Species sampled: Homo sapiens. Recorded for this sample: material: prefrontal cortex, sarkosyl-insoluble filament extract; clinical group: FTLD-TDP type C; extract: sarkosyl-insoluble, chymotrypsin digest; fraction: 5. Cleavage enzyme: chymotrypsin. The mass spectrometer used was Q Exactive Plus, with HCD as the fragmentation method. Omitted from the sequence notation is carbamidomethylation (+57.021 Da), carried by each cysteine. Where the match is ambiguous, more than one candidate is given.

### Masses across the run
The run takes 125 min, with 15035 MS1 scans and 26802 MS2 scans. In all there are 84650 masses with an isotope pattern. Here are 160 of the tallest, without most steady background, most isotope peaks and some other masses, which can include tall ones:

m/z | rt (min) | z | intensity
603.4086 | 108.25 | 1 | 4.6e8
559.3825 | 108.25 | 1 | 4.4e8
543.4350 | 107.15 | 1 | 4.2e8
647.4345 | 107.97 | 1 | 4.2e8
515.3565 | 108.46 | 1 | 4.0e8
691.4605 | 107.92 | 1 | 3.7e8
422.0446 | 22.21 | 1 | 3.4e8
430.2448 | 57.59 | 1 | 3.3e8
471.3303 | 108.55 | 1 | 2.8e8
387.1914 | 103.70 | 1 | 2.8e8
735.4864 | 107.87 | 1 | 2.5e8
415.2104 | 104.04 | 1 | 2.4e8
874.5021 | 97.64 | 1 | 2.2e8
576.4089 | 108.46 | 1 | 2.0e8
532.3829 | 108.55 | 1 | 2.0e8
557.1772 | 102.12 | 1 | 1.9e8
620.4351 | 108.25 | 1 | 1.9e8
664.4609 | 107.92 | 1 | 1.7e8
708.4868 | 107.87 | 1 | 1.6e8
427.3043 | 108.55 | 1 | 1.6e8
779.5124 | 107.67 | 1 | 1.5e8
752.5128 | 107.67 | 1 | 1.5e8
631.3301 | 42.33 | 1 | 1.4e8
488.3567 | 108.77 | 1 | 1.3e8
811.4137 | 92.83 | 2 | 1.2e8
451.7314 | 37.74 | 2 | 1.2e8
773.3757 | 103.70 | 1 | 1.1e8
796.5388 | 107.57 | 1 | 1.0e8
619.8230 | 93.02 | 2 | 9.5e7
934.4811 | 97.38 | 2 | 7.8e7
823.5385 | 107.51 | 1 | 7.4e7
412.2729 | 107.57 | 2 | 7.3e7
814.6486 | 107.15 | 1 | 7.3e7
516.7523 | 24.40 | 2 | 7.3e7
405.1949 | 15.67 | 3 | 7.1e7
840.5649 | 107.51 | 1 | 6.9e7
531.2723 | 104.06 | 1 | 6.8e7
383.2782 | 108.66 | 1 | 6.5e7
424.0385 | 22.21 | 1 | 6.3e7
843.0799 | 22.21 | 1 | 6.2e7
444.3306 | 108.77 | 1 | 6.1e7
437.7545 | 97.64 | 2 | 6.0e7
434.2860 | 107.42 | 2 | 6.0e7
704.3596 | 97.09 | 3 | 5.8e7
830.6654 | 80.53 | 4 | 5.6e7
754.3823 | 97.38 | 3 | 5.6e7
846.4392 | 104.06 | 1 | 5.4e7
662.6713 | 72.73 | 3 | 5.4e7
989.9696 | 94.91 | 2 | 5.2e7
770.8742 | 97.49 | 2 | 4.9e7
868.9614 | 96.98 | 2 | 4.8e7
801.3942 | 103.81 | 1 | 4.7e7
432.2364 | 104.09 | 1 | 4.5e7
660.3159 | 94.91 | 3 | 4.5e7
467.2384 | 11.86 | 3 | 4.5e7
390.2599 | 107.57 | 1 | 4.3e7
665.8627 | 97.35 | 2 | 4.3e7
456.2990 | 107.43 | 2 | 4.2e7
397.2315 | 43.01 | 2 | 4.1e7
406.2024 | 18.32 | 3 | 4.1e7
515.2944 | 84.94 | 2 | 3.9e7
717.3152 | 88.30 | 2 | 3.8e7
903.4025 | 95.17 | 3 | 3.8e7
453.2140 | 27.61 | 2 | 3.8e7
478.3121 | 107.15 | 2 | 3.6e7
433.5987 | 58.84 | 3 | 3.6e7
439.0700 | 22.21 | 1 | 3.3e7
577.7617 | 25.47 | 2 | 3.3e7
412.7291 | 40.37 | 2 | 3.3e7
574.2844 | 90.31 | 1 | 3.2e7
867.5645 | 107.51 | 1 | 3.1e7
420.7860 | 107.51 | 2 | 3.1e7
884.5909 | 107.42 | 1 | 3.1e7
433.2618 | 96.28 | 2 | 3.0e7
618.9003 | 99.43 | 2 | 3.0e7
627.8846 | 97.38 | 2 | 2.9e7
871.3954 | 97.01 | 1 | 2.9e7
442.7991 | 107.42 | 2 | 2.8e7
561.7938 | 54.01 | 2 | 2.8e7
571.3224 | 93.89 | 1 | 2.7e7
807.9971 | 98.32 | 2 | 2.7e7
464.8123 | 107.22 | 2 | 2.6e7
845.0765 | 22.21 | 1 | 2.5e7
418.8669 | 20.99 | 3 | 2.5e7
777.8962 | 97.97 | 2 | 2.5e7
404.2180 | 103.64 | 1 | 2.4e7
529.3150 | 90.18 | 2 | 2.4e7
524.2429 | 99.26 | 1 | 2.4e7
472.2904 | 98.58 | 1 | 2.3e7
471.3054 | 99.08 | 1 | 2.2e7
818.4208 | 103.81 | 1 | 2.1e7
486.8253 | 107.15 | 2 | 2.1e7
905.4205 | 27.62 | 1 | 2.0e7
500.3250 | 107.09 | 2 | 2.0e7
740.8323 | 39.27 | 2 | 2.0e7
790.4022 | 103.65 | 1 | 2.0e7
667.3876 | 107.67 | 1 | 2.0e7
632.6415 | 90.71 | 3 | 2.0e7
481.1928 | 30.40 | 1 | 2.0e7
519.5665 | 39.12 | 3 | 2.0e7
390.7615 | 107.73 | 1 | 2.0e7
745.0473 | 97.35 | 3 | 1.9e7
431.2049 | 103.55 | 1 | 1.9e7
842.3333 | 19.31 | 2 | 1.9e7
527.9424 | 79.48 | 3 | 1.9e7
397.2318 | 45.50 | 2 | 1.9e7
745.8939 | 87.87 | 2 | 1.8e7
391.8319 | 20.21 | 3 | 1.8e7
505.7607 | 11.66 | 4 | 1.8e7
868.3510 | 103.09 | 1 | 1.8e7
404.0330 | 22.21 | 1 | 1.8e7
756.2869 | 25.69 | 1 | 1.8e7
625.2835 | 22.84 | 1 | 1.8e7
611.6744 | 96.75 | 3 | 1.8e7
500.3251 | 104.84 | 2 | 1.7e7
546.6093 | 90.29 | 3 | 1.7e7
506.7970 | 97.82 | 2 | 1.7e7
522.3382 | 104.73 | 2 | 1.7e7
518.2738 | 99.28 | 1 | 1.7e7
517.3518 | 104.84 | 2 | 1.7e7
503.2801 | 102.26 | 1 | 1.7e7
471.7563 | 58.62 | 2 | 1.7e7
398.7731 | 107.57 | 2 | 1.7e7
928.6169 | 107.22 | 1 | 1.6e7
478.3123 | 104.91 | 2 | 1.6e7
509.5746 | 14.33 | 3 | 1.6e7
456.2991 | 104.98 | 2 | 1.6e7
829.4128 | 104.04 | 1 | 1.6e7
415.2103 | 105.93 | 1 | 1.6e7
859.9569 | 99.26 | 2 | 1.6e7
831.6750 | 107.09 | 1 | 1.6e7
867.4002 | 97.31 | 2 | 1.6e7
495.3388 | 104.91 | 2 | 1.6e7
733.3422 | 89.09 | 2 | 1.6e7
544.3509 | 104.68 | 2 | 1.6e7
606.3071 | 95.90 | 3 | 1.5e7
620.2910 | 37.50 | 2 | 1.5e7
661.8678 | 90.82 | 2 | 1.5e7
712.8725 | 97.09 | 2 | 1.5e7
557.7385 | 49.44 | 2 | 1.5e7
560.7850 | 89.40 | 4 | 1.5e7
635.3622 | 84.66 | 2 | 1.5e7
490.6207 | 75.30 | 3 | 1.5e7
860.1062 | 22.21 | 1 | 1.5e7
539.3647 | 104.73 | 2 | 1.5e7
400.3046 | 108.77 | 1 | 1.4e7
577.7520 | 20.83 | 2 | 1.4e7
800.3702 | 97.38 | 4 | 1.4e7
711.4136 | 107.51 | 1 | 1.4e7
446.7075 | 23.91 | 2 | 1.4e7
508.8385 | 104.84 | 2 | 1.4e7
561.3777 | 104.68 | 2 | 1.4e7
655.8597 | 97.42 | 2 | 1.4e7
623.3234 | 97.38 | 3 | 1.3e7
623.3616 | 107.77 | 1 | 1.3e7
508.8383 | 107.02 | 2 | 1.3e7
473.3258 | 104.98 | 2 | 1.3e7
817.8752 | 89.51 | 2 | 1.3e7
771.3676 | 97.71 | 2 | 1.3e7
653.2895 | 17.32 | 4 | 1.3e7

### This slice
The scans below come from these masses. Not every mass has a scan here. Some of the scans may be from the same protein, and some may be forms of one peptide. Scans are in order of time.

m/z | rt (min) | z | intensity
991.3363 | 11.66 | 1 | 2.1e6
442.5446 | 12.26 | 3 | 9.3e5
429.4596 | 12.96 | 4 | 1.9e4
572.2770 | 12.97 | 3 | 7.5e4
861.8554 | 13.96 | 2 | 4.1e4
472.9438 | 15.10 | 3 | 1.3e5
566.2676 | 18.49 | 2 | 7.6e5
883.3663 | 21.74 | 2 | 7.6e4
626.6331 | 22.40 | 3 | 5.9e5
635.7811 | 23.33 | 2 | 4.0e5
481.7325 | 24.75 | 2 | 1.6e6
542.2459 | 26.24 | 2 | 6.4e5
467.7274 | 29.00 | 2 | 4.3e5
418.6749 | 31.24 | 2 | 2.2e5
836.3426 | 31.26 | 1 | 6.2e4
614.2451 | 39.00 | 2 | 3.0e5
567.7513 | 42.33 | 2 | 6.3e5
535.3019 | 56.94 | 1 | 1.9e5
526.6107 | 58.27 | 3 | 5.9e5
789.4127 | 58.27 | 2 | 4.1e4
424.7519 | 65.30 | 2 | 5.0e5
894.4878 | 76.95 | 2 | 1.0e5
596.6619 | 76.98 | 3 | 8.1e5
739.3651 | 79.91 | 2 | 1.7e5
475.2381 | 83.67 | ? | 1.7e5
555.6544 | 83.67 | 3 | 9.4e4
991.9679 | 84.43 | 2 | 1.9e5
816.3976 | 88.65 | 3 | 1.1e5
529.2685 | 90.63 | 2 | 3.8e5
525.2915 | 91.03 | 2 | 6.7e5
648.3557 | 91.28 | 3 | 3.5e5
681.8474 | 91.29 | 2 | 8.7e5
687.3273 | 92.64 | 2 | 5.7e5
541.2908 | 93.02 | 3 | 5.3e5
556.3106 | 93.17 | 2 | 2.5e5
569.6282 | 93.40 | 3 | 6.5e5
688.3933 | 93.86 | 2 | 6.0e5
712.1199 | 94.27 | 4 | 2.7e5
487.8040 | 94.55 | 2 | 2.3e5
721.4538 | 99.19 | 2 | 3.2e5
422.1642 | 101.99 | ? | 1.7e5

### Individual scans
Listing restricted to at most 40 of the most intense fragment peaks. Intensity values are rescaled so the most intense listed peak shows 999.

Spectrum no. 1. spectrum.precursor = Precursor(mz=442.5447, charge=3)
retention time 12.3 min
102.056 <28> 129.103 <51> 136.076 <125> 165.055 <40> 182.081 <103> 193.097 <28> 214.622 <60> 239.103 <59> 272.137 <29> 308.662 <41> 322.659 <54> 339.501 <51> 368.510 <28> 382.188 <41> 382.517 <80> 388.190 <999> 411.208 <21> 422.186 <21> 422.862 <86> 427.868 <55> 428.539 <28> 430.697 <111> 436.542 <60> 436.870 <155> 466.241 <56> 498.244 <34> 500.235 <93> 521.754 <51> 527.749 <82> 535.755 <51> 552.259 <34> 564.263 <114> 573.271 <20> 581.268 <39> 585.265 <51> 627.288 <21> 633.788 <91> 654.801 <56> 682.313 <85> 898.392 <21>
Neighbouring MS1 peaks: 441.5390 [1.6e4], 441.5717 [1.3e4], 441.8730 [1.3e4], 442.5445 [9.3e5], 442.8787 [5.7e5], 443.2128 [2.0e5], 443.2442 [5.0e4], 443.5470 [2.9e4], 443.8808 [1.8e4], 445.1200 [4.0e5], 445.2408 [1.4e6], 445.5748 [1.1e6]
Ion assignments: 436.870 [precursor-17^3+], 136.076 [imm. Y], 564.263 [b10-17^2+], 430.697 [b7^2+], 182.081 [y1], 500.235 [b8-17^2+], 682.313 [y6], 527.749 [y9^2+], 436.542 [precursor-18^3+], 214.622 [b3^2+], 239.103 [y2], 466.241 [y4], 322.659 [b5^2+], 535.755 [b9-17^2+], 585.265 [y10^2+], 581.268 [y5], 498.244 [b4-17], 272.137 [b2], 102.056 [imm. E], 411.208 [b3-17], 898.392 [y8], 627.288 [b5-17], 422.186 [b7-17^2+]
Candidate: RDRSETDRAGY - almost certain

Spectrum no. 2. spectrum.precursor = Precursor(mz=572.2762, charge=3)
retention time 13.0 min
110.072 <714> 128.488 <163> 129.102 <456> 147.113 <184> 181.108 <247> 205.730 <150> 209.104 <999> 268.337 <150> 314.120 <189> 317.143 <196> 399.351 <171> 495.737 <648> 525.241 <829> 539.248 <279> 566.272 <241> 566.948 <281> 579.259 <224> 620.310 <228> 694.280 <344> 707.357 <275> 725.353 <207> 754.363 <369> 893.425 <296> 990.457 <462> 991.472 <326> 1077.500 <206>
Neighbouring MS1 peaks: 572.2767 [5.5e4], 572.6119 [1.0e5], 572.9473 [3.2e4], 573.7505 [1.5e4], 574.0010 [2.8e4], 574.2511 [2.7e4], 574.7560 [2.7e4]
Ion assignments: 209.104 [b2], 525.241 [b6], 110.072 [imm. H], 495.737 [y9^2+], 990.457 [y9], 129.102 [y1-18], 694.280 [y6], 893.425 [y8], 539.248 [y10^2+], 707.357 [b8-18], 181.108 [a2], 566.272 [precursor-18^3+], 620.310 [b7-18], 579.259 [y5], 725.353 [b8], 1077.500 [y10], 317.143 [internal ATSG], 147.113 [y1]
Candidate: HATSGALSPAKDCGSQK - almost certain

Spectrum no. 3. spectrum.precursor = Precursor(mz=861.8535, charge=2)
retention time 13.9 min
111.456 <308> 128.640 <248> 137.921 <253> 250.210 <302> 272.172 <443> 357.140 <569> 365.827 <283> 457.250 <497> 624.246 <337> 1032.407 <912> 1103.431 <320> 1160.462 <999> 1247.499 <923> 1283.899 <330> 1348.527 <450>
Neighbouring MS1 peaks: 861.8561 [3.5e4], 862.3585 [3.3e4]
Ion assignments: 1160.462 [y11], 1247.499 [y12], 1032.407 [y9], 357.140 [b4-18], 457.250 [y4], 1348.527 [y13], 272.172 [y2], 624.246 [y12^2+], 1103.431 [y10]
Candidate: GDTTTSGASDEEDGQPR - highly likely

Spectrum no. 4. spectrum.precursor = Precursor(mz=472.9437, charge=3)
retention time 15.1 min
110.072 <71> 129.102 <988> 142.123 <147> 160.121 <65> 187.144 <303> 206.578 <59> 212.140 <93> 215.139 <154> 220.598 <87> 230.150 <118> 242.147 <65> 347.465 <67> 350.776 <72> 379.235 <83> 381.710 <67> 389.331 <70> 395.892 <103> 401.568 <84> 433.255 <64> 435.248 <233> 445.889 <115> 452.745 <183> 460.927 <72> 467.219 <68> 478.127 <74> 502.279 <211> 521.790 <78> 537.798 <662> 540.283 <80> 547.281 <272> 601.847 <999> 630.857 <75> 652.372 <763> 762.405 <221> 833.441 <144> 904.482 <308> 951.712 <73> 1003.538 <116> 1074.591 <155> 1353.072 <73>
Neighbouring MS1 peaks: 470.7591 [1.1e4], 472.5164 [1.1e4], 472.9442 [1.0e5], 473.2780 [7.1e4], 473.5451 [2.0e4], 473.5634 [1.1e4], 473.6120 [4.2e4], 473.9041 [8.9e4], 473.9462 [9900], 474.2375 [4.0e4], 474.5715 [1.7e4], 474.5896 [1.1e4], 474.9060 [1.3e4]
Ion assignments: no ion series assigned
Candidate: unidentified

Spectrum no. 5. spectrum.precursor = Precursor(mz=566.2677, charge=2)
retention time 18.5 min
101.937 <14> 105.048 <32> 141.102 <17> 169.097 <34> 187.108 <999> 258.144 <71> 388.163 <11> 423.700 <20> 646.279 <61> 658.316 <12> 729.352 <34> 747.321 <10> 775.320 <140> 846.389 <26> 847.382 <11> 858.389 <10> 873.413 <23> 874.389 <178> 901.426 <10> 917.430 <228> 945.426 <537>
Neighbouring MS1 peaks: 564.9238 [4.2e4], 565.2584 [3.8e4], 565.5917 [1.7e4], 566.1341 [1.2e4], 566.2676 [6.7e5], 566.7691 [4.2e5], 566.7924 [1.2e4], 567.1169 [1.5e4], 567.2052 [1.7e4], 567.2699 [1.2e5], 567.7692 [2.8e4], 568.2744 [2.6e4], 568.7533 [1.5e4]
Ion assignments: 187.108 [y2], 945.426 [b9], 917.430 [a9], 874.389 [b8], 775.320 [b7], 258.144 [y3], 646.279 [b6], 169.097 [y2-18], 846.389 [a8], 388.163 [b7^2+], 747.321 [a7]
Candidate: SESRADEVAPA - highly likely

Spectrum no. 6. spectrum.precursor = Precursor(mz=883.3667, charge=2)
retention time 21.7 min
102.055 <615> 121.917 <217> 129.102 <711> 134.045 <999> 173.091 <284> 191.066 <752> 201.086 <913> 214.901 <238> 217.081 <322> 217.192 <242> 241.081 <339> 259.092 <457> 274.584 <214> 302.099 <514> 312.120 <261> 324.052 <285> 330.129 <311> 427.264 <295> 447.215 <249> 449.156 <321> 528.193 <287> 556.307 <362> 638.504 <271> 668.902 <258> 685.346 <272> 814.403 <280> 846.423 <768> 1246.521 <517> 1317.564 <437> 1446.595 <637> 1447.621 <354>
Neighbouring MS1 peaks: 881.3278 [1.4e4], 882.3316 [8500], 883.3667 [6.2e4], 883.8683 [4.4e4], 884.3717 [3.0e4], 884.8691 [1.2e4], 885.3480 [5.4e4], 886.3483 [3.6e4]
Ion assignments: 134.045 [y1], 201.086 [internal AE], 191.066 [y2], 1446.595 [b13], 102.055 [imm. E], 1246.521 [b11], 302.099 [y3-18], 259.092 [internal EE], 1317.564 [b12], 556.307 [b5], 241.081 [internal EE-18], 217.081 [internal ES], 449.156 [y4], 330.129 [internal AEE], 427.264 [b4], 173.091 [internal AE-28], 814.403 [b7], 685.346 [b6], 312.120 [internal AEE-18]
Candidate: LKNAEEESESEAEEGD - almost certain

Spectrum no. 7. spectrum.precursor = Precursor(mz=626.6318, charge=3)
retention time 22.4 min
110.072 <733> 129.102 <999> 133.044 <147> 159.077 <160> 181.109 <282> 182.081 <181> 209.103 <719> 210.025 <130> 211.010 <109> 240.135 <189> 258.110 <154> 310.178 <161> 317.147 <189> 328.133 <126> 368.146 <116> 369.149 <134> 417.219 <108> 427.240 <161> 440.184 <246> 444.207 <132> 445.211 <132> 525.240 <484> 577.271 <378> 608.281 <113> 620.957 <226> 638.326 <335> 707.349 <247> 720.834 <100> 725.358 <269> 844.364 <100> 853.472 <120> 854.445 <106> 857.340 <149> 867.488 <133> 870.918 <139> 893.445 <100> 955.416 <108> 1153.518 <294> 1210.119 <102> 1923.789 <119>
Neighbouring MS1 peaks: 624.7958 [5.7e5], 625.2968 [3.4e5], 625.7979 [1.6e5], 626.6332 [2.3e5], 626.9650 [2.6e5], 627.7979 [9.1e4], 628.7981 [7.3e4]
Compared with scan 2, this peptide measures about 163.07 Da heavier. Shared peaks include that scan's b2, b6 and b8. Moved by the same mass, divided by the ion's charge: that scan's y1 to 310.178 (y2 here), y6 to 857.340 (y7 here), y9 to 1153.518 (y10 here), y9^2+ to 577.271 (y10^2+ here).
Ion assignments: 110.072 [imm. H], 209.103 [b2], 525.240 [b6], 577.271 [y10^2+], 638.326 [b7], 1153.518 [y10], 181.109 [a2], 725.358 [b8], 707.349 [b8-18], 620.957 [precursor-17^3+], 317.147 [internal ATSG], 182.081 [y1], 310.178 [y2], 857.340 [y7], 133.044 [imm. C(cam)], 870.918 [y17^2+], 720.834 [b15^2+], 893.445 [b10]
Candidate: HATSGALSPAKDCGSQKY - almost certain

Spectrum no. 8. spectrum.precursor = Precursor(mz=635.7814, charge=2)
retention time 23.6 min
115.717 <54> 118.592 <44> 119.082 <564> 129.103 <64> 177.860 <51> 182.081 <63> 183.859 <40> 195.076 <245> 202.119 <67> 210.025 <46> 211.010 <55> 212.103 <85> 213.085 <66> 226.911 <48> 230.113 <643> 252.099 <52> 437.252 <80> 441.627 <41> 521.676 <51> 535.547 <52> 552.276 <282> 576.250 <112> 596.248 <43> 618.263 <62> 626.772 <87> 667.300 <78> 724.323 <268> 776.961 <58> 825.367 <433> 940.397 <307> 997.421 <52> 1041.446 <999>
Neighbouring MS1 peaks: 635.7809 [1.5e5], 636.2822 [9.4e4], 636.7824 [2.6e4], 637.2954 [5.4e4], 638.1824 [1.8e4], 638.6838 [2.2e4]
Ion assignments: 1041.446 [y9], 230.113 [b2], 825.367 [y7], 940.397 [y8], 552.276 [y4], 724.323 [y6], 576.250 [y10-18^2+], 626.772 [precursor-18^2+], 212.103 [b2-18], 437.252 [y3], 667.300 [y5], 202.119 [a2], 213.085 [b2-17], 182.081 [y1]
Candidate: TQTDTGDDRVY - almost certain

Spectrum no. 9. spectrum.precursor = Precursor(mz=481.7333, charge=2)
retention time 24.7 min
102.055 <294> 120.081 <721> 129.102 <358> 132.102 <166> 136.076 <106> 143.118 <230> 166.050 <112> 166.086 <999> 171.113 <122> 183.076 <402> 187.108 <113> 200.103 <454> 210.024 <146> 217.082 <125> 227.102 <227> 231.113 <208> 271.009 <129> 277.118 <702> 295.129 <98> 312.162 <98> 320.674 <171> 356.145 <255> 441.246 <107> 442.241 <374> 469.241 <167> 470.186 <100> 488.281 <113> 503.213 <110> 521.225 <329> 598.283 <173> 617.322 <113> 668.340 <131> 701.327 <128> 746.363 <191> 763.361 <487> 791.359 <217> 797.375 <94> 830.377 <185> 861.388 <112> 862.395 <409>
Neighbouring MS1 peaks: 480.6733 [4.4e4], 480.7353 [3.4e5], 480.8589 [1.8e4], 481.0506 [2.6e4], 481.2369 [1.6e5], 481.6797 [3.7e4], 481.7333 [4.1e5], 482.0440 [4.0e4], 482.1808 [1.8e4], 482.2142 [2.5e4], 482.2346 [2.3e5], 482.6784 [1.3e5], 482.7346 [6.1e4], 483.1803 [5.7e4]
Ion assignments: 166.086 [y1], 120.081 [imm. F], 277.118 [y2-18], 763.361 [y6], 200.103 [b2], 183.076 [b2-17], 442.241 [b4], 521.225 [y4], 102.055 [imm. E], 356.145 [internal PEE], 227.102 [internal PE], 469.241 [internal KNPE], 668.340 [b6], 503.213 [y4-18], 470.186 [internal NPEE], 295.129 [y2], 797.375 [b7]
Candidate: AQKNPEEF - almost certain

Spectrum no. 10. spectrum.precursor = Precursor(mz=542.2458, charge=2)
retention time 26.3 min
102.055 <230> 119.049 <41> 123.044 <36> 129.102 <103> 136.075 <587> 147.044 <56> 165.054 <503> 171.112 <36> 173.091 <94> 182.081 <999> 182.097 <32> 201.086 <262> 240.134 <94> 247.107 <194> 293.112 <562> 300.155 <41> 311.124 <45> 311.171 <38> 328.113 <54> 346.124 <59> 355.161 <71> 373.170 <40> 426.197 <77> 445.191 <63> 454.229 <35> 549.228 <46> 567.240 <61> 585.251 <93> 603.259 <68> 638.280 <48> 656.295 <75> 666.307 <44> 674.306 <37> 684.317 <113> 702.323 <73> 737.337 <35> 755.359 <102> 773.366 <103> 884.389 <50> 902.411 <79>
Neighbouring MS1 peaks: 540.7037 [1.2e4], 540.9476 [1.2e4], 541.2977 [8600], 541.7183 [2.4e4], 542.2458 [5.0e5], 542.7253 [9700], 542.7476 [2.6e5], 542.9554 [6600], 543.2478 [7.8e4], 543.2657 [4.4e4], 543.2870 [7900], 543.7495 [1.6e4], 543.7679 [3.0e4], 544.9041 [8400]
Ion assignments: 182.081 [y1], 136.075 [imm. Y], 293.112 [y2-18], 201.086 [internal AE], 102.055 [a1], 684.317 [b6-18], 773.366 [b7], 755.359 [b7-18], 240.134 [b2-18], 173.091 [internal AE-28], 585.251 [b5-18], 902.411 [b8], 702.323 [b6], 355.161 [b3-18], 603.259 [b5], 445.191 [internal DTEV], 346.124 [internal DTE], 328.113 [internal DTE-18], 884.389 [b8-18], 311.124 [y2], 300.155 [internal EVA], 373.170 [b3], 171.112 [internal VA]
Candidate: EKDTEVAEY - almost certain

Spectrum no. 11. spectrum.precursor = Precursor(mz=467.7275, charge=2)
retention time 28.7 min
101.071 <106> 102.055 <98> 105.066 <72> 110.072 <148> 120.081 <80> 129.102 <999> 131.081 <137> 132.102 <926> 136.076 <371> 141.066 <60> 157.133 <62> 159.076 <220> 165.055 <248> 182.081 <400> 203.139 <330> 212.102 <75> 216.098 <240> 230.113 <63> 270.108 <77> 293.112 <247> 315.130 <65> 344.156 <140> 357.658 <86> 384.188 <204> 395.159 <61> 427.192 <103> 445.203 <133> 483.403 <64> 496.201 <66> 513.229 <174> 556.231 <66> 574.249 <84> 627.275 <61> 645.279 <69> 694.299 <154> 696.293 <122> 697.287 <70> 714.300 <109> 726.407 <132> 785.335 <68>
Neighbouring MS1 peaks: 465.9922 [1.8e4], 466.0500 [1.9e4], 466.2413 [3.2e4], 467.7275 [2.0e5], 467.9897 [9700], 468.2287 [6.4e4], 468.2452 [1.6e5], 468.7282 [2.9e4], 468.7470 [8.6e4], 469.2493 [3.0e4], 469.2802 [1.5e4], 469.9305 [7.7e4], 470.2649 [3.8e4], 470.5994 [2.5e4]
Ion assignments: 132.102 [y1], 203.139 [y2], 216.098 [b2], 344.156 [b3], 445.203 [b4], 714.300 [b7-18], 101.071 [imm. Q], 427.192 [b4-18], 102.055 [imm. E], 574.249 [b5], 212.102 [internal ASA-18], 645.279 [b6], 785.335 [b8-18], 556.231 [b5-18], 230.113 [internal ASA], 627.275 [b6-18]
Candidate: SQQTEASAL - almost certain

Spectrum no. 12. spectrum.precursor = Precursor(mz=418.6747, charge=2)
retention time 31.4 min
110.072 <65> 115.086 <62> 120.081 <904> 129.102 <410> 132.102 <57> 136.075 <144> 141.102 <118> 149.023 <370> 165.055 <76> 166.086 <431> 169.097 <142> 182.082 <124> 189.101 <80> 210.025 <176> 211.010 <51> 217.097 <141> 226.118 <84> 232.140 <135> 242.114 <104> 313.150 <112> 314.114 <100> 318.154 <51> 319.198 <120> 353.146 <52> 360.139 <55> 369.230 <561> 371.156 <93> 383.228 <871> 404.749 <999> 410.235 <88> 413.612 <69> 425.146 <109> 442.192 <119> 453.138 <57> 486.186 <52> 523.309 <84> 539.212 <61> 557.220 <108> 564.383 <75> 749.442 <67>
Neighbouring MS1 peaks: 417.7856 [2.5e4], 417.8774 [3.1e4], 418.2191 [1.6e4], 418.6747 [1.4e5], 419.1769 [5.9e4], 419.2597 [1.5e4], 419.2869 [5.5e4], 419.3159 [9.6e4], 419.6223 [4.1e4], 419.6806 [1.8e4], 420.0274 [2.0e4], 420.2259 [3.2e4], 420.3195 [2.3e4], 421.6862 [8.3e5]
Ion assignments: 120.081 [imm. F], 166.086 [y1], 169.097 [b2], 442.192 [b5], 141.102 [a2], 313.150 [b4], 557.220 [b6], 242.114 [internal PGS], 371.156 [internal PGSE], 226.118 [b3], 539.212 [b6-18]
Candidate: APGSEDNF - almost certain

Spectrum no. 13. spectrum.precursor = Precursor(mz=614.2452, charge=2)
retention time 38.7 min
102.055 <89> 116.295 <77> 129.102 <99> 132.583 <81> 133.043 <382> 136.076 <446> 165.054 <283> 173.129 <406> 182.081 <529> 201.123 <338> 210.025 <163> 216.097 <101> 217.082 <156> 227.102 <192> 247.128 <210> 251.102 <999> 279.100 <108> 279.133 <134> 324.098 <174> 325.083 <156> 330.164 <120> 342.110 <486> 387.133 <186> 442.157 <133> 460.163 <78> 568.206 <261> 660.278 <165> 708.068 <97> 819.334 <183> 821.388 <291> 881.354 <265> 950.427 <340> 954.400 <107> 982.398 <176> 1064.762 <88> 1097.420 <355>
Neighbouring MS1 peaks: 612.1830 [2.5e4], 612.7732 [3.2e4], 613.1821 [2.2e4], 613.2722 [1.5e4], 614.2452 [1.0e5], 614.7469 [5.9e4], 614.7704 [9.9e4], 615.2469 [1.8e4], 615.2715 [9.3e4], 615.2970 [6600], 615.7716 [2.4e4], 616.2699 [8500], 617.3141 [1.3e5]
Ion assignments: 182.081 [y1], 342.110 [y2], 136.076 [imm. Y], 173.129 [a2], 133.043 [imm. C(cam)], 201.123 [b2], 568.206 [y4], 387.133 [internal PEC], 324.098 [y2-18], 660.278 [b6], 330.164 [b3], 102.055 [imm. E], 460.163 [internal ENTD]
Candidate: TVENTDPECY - almost certain

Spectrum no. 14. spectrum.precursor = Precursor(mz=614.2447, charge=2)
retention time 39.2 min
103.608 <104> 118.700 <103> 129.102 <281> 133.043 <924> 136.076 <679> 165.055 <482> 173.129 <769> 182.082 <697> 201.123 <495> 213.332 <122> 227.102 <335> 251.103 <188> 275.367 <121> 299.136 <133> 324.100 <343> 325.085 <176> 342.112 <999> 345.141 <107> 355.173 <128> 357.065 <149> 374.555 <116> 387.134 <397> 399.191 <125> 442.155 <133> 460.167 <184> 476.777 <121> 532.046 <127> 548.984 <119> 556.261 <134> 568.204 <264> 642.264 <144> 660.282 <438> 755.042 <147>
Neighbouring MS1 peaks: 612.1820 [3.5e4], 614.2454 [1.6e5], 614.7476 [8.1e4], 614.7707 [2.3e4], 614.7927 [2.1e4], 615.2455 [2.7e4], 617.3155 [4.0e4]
Same precursor as scan 13. The peaks in common include that scan's b2, b6, y1, y2 and y4.
Ion assignments: 342.112 [y2], 133.043 [imm. C(cam)], 173.129 [a2], 182.082 [y1], 136.076 [imm. Y], 201.123 [b2], 660.282 [b6], 387.134 [internal PEC], 324.100 [y2-18], 227.102 [internal PE], 568.204 [y4], 460.167 [internal ENTD], 345.141 [internal ENT]
Candidate: TVENTDPECY - highly likely

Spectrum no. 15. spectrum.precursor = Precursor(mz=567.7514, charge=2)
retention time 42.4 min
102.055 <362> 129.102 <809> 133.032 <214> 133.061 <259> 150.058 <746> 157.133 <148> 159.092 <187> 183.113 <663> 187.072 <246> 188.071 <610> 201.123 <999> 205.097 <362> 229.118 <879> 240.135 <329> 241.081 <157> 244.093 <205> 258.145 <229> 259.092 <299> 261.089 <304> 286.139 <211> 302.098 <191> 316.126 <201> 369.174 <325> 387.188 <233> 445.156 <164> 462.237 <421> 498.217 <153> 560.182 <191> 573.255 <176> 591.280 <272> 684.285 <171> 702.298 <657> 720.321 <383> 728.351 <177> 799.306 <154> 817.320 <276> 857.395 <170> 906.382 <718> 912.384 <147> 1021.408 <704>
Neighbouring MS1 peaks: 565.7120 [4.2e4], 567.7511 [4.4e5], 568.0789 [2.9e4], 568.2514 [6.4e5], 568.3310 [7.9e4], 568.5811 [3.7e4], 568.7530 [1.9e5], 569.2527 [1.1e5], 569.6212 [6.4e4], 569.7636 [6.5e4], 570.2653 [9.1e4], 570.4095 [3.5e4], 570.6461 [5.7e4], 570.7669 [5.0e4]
Ion assignments: 201.123 [a2], 229.118 [b2], 906.382 [y7], 1021.408 [y8], 462.237 [y3], 720.321 [y5], 102.055 [imm. E], 205.097 [y1], 369.174 [internal EEK-18], 259.092 [internal EE], 591.280 [y4], 187.072 [internal GE], 387.188 [internal EEK], 258.145 [a3], 286.139 [b3], 316.126 [y2-18], 302.098 [internal DGE], 159.092 [imm. W], 445.156 [internal GEEE], 241.081 [internal EE-18], 912.384 [b8-18]
Candidate: LDGEEEKEW - almost certain

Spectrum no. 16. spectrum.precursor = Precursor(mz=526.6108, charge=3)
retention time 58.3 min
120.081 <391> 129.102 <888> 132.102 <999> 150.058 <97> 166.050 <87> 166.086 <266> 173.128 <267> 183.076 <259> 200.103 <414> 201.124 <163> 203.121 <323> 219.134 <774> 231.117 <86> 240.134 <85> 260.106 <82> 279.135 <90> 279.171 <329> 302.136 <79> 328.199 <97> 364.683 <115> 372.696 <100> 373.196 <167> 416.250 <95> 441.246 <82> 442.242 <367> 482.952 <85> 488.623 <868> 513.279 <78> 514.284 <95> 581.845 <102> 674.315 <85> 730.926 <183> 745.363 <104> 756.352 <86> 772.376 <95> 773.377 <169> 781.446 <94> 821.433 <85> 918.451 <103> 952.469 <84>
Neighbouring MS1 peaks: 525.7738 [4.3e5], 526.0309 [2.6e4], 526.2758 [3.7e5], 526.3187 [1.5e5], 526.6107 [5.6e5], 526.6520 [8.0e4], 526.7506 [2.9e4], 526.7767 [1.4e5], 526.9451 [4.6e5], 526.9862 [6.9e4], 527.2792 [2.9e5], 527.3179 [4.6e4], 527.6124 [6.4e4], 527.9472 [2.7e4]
Relative to scan 9, this peptide measures about 615.36 Da heavier. Recurring here: that scan's b2 and b4. Shifted by that mass: that scan's y1 to 781.446 (y7 here).
Ion assignments: 132.102 [y1], 219.134 [y2], 200.103 [b2], 120.081 [imm. F], 442.242 [b4], 183.076 [b2-17], 201.124 [y2-18], 328.199 [b3], 416.250 [internal KTSV], 781.446 [y7]
Candidate: AQKNPEEFKTSVSL - highly likely

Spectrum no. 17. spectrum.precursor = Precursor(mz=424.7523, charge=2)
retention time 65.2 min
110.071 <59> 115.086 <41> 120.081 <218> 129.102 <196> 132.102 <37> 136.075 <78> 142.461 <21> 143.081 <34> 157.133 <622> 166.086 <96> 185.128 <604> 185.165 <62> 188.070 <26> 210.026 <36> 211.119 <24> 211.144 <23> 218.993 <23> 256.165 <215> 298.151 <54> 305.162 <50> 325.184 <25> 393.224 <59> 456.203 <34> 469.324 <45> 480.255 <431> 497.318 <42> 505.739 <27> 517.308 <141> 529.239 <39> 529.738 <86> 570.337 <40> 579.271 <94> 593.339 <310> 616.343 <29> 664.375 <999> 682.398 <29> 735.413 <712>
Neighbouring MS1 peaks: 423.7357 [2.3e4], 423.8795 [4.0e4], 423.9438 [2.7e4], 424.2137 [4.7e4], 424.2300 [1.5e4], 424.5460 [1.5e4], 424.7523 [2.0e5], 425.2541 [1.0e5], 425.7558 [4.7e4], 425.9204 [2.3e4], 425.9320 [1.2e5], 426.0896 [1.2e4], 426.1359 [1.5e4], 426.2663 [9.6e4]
Ion assignments: 664.375 [y6], 735.413 [y7], 157.133 [a2], 185.128 [b2], 480.255 [y4], 593.339 [y5], 120.081 [imm. F], 256.165 [b3], 166.086 [y1], 393.224 [y3], 305.162 [y2-17], 115.086 [internal AA-28], 143.081 [internal AA]
Candidate: IAAISARF - almost certain

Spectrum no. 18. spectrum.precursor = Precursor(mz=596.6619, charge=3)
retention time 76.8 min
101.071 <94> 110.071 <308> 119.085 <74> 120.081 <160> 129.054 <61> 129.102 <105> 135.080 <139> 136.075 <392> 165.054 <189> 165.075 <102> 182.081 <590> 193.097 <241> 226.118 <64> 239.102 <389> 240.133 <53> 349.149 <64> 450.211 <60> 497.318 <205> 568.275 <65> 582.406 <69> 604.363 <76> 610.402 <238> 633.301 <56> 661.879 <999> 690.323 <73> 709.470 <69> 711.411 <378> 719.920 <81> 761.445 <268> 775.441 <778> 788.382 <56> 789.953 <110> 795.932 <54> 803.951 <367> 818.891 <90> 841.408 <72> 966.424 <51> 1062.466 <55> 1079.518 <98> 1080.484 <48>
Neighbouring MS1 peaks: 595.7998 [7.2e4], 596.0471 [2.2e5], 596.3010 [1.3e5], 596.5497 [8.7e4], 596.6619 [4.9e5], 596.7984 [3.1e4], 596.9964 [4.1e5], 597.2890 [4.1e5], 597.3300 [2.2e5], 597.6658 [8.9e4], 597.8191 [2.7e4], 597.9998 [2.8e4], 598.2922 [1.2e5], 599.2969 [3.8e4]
Ion assignments: 661.879 [b11^2+], 775.441 [b13^2+], 182.081 [y1], 136.075 [imm. Y], 239.102 [y2], 711.411 [b12^2+], 803.951 [b14^2+], 610.402 [b5], 497.318 [b4], 120.081 [b2-17^2+], 1079.518 [y9], 101.071 [imm. Q], 604.363 [b10^2+], 582.406 [a5], 709.470 [b6], 349.149 [y3-18], 966.424 [y8]
Candidate: RVIQIVINRDDVQGY - almost certain

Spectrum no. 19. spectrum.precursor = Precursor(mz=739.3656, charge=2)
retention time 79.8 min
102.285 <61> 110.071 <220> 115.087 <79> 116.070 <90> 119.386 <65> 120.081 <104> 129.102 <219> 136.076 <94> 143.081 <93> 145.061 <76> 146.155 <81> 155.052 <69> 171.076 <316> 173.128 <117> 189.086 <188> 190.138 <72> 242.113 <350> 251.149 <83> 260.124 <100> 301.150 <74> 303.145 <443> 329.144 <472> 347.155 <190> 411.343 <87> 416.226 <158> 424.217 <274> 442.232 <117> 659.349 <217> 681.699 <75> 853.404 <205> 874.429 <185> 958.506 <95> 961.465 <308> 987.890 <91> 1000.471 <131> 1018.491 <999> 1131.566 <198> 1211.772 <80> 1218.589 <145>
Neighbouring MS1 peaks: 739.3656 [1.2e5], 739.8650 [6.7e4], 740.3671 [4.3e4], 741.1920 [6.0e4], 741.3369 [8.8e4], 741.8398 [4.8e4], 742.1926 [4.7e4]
Ion assignments: 1018.491 [y10], 329.144 [b4-18], 303.145 [y2], 242.113 [b3-18], 171.076 [b2-18], 961.465 [y9], 110.071 [imm. H], 659.349 [y6], 1131.566 [y11], 347.155 [b4], 189.086 [b2], 874.429 [y8], 416.226 [y3], 1218.589 [y12], 1000.471 [y10-18], 442.232 [b5-18], 120.081 [imm. F], 260.124 [b3], 251.149 [internal IH], 145.061 [internal GS]
Candidate: STASLGSSQGSVIHF - almost certain

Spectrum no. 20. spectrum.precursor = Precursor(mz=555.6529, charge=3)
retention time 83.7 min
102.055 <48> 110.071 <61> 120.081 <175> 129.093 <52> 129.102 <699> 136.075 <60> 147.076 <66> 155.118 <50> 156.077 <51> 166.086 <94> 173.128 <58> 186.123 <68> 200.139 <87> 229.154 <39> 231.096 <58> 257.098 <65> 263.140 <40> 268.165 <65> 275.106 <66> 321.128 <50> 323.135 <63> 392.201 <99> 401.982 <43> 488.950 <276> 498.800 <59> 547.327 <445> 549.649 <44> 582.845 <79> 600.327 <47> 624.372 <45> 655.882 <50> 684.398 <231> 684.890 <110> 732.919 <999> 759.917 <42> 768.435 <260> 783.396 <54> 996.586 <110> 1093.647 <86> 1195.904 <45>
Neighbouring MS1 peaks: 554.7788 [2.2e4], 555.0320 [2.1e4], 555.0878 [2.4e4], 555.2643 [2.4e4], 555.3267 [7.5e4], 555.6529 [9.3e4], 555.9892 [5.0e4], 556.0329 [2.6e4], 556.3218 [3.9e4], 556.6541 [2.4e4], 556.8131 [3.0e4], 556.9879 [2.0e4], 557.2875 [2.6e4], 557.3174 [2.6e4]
Ion assignments: 547.327 [y10^2+], 120.081 [imm. F], 996.586 [y9], 1093.647 [y10], 582.845 [y11^2+], 147.076 [a2], 498.800 [y9^2+], 549.649 [precursor-18^3+], 229.154 [y2]
Candidate: SSNVIAPPKFPRAAPL - highly likely

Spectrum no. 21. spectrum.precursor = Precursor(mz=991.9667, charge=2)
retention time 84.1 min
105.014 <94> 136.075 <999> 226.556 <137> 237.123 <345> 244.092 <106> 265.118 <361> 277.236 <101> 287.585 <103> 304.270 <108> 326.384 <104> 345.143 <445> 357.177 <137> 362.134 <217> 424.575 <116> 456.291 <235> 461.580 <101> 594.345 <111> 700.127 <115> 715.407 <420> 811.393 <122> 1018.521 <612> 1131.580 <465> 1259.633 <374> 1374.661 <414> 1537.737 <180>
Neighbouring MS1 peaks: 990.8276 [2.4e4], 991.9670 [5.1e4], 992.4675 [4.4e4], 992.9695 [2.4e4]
Ion assignments: 136.075 [imm. Y], 1018.521 [b10], 1131.580 [b11], 345.143 [y2], 715.407 [b7], 1374.661 [b13], 265.118 [internal YT], 237.123 [internal YT-28], 456.291 [b4], 1537.737 [b14], 357.177 [internal DLQ], 811.393 [b15-17^2+], 244.092 [internal QD]
Candidate: SRIVTSASTDLQDYTYY - highly likely

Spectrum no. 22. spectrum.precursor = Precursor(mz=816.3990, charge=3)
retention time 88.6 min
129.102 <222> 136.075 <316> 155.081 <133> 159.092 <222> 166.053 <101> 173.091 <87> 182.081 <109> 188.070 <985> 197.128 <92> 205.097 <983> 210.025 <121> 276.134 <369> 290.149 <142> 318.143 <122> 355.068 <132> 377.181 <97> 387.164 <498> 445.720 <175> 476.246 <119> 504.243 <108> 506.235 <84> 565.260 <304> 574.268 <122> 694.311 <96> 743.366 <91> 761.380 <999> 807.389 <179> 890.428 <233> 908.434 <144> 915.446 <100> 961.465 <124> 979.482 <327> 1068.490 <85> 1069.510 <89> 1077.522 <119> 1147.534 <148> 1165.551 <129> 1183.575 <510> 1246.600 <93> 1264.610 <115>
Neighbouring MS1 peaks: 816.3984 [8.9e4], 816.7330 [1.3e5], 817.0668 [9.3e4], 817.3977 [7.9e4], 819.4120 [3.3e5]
Ion assignments: 761.380 [b7], 205.097 [y1], 1183.575 [y11], 276.134 [y2], 136.075 [imm. Y], 565.260 [b5], 159.092 [imm. W], 1147.534 [b11-18], 155.081 [internal PG], 1165.551 [b11], 318.143 [internal PGY], 574.268 [b11-18^2+], 1077.522 [b21-18^2+], 1264.610 [b12], 504.243 [internal PGYSV], 915.446 [b9], 377.181 [y3], 1246.600 [b12-18], 197.128 [internal PV], 743.366 [b7-18], 173.091 [internal TA], 506.235 [internal PAAEH]
Candidate: YGTKDPVPGYSVPAAEHSTITAW - highly likely

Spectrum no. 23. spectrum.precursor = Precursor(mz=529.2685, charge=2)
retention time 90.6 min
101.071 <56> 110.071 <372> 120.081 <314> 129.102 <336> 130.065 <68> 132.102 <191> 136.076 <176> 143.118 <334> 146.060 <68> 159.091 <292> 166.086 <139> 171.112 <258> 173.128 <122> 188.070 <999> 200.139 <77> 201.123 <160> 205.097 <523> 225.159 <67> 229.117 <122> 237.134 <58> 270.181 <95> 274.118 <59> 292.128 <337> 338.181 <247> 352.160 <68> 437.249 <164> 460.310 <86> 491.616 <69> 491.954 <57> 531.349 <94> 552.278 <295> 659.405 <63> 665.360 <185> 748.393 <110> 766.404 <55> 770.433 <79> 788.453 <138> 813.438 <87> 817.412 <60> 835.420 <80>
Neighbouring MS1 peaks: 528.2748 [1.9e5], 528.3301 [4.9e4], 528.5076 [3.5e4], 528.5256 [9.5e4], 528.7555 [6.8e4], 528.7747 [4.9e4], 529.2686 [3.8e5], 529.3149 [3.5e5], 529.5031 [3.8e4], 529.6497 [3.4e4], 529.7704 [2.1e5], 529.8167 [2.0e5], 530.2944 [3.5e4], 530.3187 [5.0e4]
Ion assignments: 205.097 [y1], 110.071 [imm. H], 292.128 [y2], 552.278 [b5], 159.091 [imm. W], 338.181 [b3], 665.360 [b6], 437.249 [b4], 201.123 [b2], 229.117 [internal DI], 173.128 [a2], 748.393 [b7-18], 835.420 [b8-18], 352.160 [internal HVD], 274.118 [y2-18], 237.134 [internal HV], 766.404 [b7]
Candidate: SLHVDITSW - almost certain

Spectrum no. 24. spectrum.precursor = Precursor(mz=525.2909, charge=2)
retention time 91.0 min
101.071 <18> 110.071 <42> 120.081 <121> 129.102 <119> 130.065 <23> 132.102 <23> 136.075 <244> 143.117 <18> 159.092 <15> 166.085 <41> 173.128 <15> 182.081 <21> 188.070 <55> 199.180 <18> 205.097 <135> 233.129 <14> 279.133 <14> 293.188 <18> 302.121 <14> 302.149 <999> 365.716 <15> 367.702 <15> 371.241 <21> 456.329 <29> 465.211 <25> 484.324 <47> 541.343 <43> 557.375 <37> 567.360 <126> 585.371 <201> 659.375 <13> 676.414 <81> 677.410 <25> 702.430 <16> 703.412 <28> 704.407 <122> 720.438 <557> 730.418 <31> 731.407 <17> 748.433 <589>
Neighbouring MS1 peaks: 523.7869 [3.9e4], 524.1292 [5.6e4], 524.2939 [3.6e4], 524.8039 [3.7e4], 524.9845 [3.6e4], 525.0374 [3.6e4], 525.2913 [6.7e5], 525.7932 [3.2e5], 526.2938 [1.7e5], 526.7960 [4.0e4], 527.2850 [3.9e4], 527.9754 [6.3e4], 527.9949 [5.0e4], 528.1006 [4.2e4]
Ion assignments: 302.149 [y2], 748.433 [b6], 720.438 [a6], 136.075 [imm. Y], 585.371 [b5], 205.097 [y1], 567.360 [b5-18], 484.324 [b4], 557.375 [a5], 730.418 [b6-18], 456.329 [a4], 465.211 [y3], 371.241 [b3], 293.188 [b5^2+], 731.407 [b6-17], 159.092 [imm. W], 365.716 [b6-18^2+]
Candidate: RTIITYPW - almost certain

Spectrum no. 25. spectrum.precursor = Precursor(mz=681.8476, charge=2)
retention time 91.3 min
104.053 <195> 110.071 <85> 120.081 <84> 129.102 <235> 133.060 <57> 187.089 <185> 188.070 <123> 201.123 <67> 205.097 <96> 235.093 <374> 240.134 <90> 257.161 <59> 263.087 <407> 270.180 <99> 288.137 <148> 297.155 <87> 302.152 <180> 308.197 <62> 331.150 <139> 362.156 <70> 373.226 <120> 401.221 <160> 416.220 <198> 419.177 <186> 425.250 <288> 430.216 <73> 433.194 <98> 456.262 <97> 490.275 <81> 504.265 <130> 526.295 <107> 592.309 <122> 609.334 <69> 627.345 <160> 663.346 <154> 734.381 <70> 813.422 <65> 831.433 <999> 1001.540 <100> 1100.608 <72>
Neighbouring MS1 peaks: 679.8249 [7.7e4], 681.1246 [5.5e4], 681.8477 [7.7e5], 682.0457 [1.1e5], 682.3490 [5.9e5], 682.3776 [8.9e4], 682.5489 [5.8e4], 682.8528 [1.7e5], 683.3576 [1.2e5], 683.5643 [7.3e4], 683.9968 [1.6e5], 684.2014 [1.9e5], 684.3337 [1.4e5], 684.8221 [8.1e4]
Ion assignments: 831.433 [y8], 263.087 [b2], 235.093 [a2], 425.250 [internal PAAGK], 416.220 [y8^2+], 104.053 [imm. M], 419.177 [b4], 401.221 [internal MVGL], 663.346 [y6], 288.137 [y2-18], 592.309 [y5], 526.295 [internal PAAGKT], 1001.540 [y10], 270.180 [internal VGL], 205.097 [y1], 240.134 [internal PAA], 297.155 [internal PAAG], 1100.608 [y11], 362.156 [b3], 734.381 [y7], 813.422 [y8-18], 257.161 [internal AGK]
Candidate: MMVGLPAAGKTTW - almost certain

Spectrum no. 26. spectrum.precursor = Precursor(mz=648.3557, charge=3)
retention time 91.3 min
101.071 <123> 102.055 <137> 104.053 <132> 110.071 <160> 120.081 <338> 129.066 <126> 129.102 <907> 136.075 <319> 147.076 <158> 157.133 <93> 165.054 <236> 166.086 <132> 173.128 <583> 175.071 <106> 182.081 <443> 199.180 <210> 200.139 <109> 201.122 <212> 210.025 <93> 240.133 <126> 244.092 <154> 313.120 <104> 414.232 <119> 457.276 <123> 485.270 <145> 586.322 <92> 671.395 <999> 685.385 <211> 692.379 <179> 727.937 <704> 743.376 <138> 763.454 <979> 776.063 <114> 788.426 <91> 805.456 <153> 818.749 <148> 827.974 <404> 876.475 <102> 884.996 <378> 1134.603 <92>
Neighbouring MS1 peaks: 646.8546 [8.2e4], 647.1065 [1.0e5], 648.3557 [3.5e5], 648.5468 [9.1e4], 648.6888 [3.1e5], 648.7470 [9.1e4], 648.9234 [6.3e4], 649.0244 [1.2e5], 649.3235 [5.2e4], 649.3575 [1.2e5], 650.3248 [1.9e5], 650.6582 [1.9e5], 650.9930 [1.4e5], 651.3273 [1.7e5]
Ion assignments: 671.395 [y11^2+], 763.454 [y13^2+], 727.937 [y12^2+], 827.974 [y14^2+], 884.996 [y15^2+], 147.076 [y1], 102.055 [imm. E], 129.066 [y1-18], 101.071 [imm. Q], 175.071 [b2]
Candidate: SSNEAISLEEIRIRVVQ - highly likely

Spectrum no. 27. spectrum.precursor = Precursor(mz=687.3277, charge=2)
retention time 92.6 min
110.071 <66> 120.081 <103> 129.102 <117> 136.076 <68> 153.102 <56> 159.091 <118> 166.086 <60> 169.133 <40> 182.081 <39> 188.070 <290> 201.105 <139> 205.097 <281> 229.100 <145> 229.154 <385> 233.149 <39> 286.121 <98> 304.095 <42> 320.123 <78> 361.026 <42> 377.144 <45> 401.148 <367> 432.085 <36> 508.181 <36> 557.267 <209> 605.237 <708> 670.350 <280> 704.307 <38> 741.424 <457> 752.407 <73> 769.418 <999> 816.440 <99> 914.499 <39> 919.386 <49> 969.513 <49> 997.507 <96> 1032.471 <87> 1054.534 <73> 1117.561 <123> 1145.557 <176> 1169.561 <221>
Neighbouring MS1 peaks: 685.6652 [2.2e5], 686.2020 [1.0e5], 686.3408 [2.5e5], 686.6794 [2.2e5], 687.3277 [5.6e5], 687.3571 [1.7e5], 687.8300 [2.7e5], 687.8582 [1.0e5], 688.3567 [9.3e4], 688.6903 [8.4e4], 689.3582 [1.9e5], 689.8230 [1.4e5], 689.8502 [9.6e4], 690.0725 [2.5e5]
Ion assignments: 769.418 [b7], 605.237 [y5], 741.424 [a7], 401.148 [internal PMGD], 205.097 [y1], 670.350 [b6], 1169.561 [b11], 557.267 [b5], 229.100 [internal PM], 201.105 [internal PM-28], 159.091 [imm. W], 286.121 [internal PMG], 997.507 [b9], 320.123 [y2], 1054.534 [b10], 969.513 [a9], 377.144 [y3], 304.095 [internal MGD], 704.307 [y6], 508.181 [y4]
Candidate: RTSPDLVPMGDW - almost certain

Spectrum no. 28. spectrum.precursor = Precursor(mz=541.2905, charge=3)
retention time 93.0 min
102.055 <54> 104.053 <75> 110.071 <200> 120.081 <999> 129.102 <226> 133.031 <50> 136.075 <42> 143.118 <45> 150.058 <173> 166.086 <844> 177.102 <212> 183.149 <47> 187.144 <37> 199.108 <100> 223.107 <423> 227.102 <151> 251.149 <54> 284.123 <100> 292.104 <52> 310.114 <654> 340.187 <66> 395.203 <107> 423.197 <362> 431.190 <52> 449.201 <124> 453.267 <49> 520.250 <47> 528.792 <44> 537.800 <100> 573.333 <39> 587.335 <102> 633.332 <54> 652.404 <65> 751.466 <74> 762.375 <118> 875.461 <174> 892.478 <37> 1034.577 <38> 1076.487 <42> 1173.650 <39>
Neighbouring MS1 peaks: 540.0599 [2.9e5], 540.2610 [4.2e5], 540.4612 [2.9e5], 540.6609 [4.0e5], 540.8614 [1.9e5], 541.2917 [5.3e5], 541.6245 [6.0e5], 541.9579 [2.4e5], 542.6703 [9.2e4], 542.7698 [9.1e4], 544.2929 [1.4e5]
Ion assignments: 120.081 [imm. F], 166.086 [y1], 310.114 [b3], 223.107 [y2], 423.197 [b4], 110.071 [imm. H], 875.461 [b8], 227.102 [internal PE], 449.201 [y4], 762.375 [b7], 395.203 [a4], 587.335 [b11^2+], 284.123 [internal PEG], 537.800 [b10^2+], 199.108 [internal PE-28], 340.187 [internal PIE], 652.404 [internal PIEIKA], 251.149 [internal HL], 633.332 [b6], 102.055 [imm. E], 292.104 [b3-18], 431.190 [y4-18], 453.267 [internal LPIE], 520.250 [b5], 528.792 [b10-18^2+], 1173.650 [b11]
Candidate: DGHLPIEIKAVPEGF - almost certain

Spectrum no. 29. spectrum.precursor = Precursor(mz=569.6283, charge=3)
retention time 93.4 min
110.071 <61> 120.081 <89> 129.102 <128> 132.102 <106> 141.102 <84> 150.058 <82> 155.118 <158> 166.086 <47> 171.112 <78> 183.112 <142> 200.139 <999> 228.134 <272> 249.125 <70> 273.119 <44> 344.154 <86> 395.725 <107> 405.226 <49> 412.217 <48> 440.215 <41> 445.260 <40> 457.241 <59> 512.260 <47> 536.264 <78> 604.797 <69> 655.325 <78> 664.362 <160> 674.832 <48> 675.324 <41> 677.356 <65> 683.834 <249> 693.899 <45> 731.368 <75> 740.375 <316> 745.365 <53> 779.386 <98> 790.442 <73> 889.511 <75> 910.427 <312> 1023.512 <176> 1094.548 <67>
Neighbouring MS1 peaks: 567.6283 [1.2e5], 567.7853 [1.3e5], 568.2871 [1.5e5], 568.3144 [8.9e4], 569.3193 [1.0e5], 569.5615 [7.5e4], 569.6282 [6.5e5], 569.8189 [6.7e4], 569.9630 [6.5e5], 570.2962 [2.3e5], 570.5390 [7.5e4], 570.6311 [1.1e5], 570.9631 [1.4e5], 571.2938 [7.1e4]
Ion assignments: 200.139 [a2], 740.375 [y13^2+], 910.427 [y7], 228.134 [b2], 683.834 [y12^2+], 1023.512 [y8], 664.362 [y5], 779.386 [y6], 344.154 [internal GTNA], 150.058 [y1], 655.325 [y11^2+], 536.264 [y4], 171.112 [internal LG], 731.368 [y13-18^2+], 249.125 [y2], 604.797 [y10^2+], 1094.548 [y9], 405.226 [y3], 674.832 [y12-18^2+], 512.260 [y8^2+], 273.119 [internal GTN], 675.324 [y12-17^2+]
Candidate: NILGTNAIMDKMRVM - almost certain

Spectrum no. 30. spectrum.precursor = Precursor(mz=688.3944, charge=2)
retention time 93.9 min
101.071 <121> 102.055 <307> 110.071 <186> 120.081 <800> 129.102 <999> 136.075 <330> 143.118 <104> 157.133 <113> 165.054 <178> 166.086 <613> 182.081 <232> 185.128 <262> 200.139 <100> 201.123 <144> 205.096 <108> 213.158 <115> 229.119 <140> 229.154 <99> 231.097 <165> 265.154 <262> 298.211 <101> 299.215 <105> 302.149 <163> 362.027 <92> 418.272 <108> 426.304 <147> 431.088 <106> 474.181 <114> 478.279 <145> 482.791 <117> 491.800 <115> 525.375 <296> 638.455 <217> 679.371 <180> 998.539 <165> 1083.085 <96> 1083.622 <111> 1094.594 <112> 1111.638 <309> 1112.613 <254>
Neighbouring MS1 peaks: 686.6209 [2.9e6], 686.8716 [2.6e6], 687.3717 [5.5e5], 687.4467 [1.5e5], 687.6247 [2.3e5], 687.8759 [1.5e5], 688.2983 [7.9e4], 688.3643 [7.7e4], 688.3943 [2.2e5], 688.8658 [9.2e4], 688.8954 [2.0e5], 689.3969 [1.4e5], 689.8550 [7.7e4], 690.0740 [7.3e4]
Ion assignments: 120.081 [imm. F], 166.086 [y1], 1111.638 [b10], 102.055 [imm. E], 525.375 [b5], 185.128 [b2], 265.154 [y2], 638.455 [b6], 231.097 [internal TE], 426.304 [b4], 201.123 [internal EV-28], 229.119 [internal EV], 482.791 [b9-18^2+], 491.800 [b9^2+], 213.158 [internal LV], 474.181 [internal NTEE], 157.133 [a2], 418.272 [b8-18^2+], 200.139 [internal AK]
Candidate: LAKLVINTEEVF - almost certain

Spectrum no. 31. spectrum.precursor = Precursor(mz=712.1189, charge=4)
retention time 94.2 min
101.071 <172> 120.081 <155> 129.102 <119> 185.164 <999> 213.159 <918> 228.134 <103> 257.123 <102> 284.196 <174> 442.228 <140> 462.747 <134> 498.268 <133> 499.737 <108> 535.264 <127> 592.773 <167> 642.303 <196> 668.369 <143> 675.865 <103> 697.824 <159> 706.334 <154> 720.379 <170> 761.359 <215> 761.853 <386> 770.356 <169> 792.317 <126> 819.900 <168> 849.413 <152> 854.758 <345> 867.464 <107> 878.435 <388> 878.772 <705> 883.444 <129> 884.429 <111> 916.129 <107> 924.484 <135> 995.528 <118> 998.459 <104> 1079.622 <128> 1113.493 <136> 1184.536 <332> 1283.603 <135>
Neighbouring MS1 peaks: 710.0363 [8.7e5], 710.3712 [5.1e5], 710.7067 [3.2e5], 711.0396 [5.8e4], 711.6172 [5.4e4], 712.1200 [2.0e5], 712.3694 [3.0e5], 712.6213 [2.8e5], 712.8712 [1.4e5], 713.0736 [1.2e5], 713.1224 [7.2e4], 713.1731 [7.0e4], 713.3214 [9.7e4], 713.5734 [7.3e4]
Ion assignments: 185.164 [a2], 213.159 [b2], 878.772 [y23^3+ 13C], 878.435 [y23^3+], 761.853 [y13-17^2+], 854.758 [y22^3+], 1184.536 [y10], 761.359 [y13-18^2+], 642.303 [y11^2+], 284.196 [b3], 101.071 [imm. Q], 720.379 [y6], 770.356 [y13^2+], 819.900 [y14^2+], 592.773 [y10^2+], 697.824 [y12-17^2+], 706.334 [y12^2+], 668.369 [internal PTRELA], 442.228 [y7^2+], 1113.493 [y9], 924.484 [b17^2+], 1283.603 [y11], 883.444 [y7], 1079.622 [b10], 535.264 [y4], 499.737 [y8^2+], 916.129 [y24^3+], 998.459 [y8], 228.134 [internal QV], 257.123 [internal QQ]
Candidate: VLAPTRELAQQVQQVADDYGKCSRL - almost certain

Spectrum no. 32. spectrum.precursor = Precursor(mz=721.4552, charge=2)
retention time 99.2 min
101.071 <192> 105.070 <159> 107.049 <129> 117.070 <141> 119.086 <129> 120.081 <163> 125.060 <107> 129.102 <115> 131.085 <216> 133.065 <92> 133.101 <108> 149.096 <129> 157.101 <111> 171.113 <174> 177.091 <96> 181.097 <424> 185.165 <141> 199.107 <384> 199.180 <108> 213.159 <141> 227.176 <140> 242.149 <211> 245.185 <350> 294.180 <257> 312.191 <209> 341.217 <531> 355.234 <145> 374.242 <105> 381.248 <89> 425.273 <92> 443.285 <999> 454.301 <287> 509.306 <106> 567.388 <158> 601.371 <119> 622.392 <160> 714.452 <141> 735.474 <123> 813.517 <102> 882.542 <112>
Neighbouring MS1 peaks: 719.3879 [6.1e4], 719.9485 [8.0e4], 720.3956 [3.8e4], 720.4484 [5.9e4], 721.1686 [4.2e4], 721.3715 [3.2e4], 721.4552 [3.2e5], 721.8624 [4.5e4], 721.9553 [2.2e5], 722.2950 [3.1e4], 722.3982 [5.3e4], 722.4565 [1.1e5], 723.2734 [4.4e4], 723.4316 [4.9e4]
Ion assignments: 443.285 [y4], 341.217 [b3], 181.097 [internal PT-18], 199.107 [internal PT], 245.185 [y2], 454.301 [b4], 294.180 [internal PTL-18], 242.149 [internal LQ], 312.191 [internal PTL], 101.071 [imm. Q], 171.113 [internal PT-28], 120.081 [imm. F], 567.388 [b5], 355.234 [internal LQI], 213.159 [b2], 185.165 [a2], 714.452 [b6], 227.176 [y2-18], 882.542 [b8-18], 374.242 [internal IIF], 813.517 [b7], 425.273 [y4-18]
Candidate: VLQIIFVSVPTLL - almost certain

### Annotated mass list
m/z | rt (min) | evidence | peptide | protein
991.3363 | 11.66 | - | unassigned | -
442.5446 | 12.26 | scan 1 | RDRSETDRAGY | DDX17
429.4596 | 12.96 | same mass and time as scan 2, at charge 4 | HATSGALSPAKDCGSQK | GJA1
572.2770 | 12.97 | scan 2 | HATSGALSPAKDCGSQK | GJA1
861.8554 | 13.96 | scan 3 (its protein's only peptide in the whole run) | GDTTTSGASDEEDGQPR | SERINC3 (rests on one peptide)
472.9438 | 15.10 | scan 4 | unassigned | -
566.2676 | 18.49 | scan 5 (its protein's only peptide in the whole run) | SESRADEVAPA | ACLY (rests on one peptide)
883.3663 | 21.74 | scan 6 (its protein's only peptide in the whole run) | LKNAEEESESEAEEGD | BZW1 (rests on one peptide)
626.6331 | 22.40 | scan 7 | HATSGALSPAKDCGSQKY | GJA1
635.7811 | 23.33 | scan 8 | TQTDTGDDRVY | PRKDC
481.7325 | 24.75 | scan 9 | AQKNPEEF | AP2A2
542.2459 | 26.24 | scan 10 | EKDTEVAEY | SKIC3
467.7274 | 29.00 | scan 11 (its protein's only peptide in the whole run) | SQQTEASAL | RBM39 (rests on one peptide)
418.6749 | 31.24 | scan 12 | APGSEDNF | AP2A2
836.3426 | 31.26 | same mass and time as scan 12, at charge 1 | APGSEDNF | AP2A2
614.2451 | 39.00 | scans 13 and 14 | TVENTDPECY | NAMPT
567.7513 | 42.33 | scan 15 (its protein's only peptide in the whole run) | LDGEEEKEW | AASDHPPT (rests on one peptide)
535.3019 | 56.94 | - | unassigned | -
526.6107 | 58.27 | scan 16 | AQKNPEEFKTSVSL | AP2A2
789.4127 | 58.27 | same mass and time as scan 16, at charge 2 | AQKNPEEFKTSVSL | AP2A2
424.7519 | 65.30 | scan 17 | IAAISARF | CPEB3 (or a close relative)
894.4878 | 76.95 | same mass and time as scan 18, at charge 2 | RVIQIVINRDDVQGY | AP2A2
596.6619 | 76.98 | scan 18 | RVIQIVINRDDVQGY | AP2A2
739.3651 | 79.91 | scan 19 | STASLGSSQGSVIHF | PRKDC
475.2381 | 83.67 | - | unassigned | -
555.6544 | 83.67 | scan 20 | SSNVIAPPKFPRAAPL | CPEB3
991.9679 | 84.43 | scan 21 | SRIVTSASTDLQDYTYY | AP2A2
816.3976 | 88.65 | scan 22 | YGTKDPVPGYSVPAAEHSTITAW | NAMPT
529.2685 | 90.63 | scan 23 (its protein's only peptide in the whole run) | SLHVDITSW | CRMP1 (rests on one peptide)
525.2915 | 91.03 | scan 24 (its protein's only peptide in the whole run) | RTIITYPW | GNA11 (or a close relative) (rests on one peptide)
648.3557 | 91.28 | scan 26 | SSNEAISLEEIRIRVVQ | PRKDC
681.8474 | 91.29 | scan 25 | MMVGLPAAGKTTW | HNRNPUL1
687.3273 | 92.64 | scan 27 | RTSPDLVPMGDW | AP2A2
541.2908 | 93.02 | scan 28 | DGHLPIEIKAVPEGF | NAMPT
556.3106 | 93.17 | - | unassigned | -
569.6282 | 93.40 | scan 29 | NILGTNAIMDKMRVM | HNRNPUL1
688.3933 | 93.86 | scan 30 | LAKLVINTEEVF | PRKDC
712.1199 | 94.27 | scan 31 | VLAPTRELAQQVQQVADDYGKCSRL | DDX17
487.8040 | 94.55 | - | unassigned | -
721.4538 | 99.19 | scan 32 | VLQIIFVSVPTLL | GJA1
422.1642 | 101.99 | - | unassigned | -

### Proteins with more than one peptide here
- Scans 1 and 31: 2 peptides of Probable ATP-dependent RNA helicase DDX17 (DDX17, Q92841). These scans cover residues 249-273 and 603-613 of its 729 residues.
- Scans 2, 7 and 32: 3 peptides of Gap junction alpha-1 protein (GJA1, P17302). These scans cover residues 79-91 and 248-265 of its 382 residues.
- Scans 8, 19, 26 and 30: 4 peptides of DNA-dependent protein kinase catalytic subunit (PRKDC, P78527). These scans cover residues 398-408, 841-857, 1539-1553 and 2146-2157 of its 4128 residues.
- Scans 9, 12, 16, 18, 21 and 27: 6 peptides of AP-2 complex subunit alpha-2 (AP2A2, O94973). These scans cover residues 177-188, 215-228, 234-250, 463-477 and 699-706 of its 939 residues.
- Scans 13, 14, 22 and 28: 3 peptides of Nicotinamide phosphoribosyltransferase (NAMPT, P43490). These scans cover residues 109-123, 133-142 and 231-253 of its 491 residues.
- Scans 17 and 20: 2 peptides of Cytoplasmic polyadenylation element-binding protein 3 (CPEB3, Q8NE35). These scans cover residues 297-312 and 605-612 of its 698 residues. 1 of the peptides could also come from a close relative.
- Scans 25 and 29: 2 peptides of Heterogeneous nuclear ribonucleoprotein U-like protein 1 (HNRNPUL1, Q9BUJ2). These scans cover residues 425-437 and 451-465 of its 856 residues.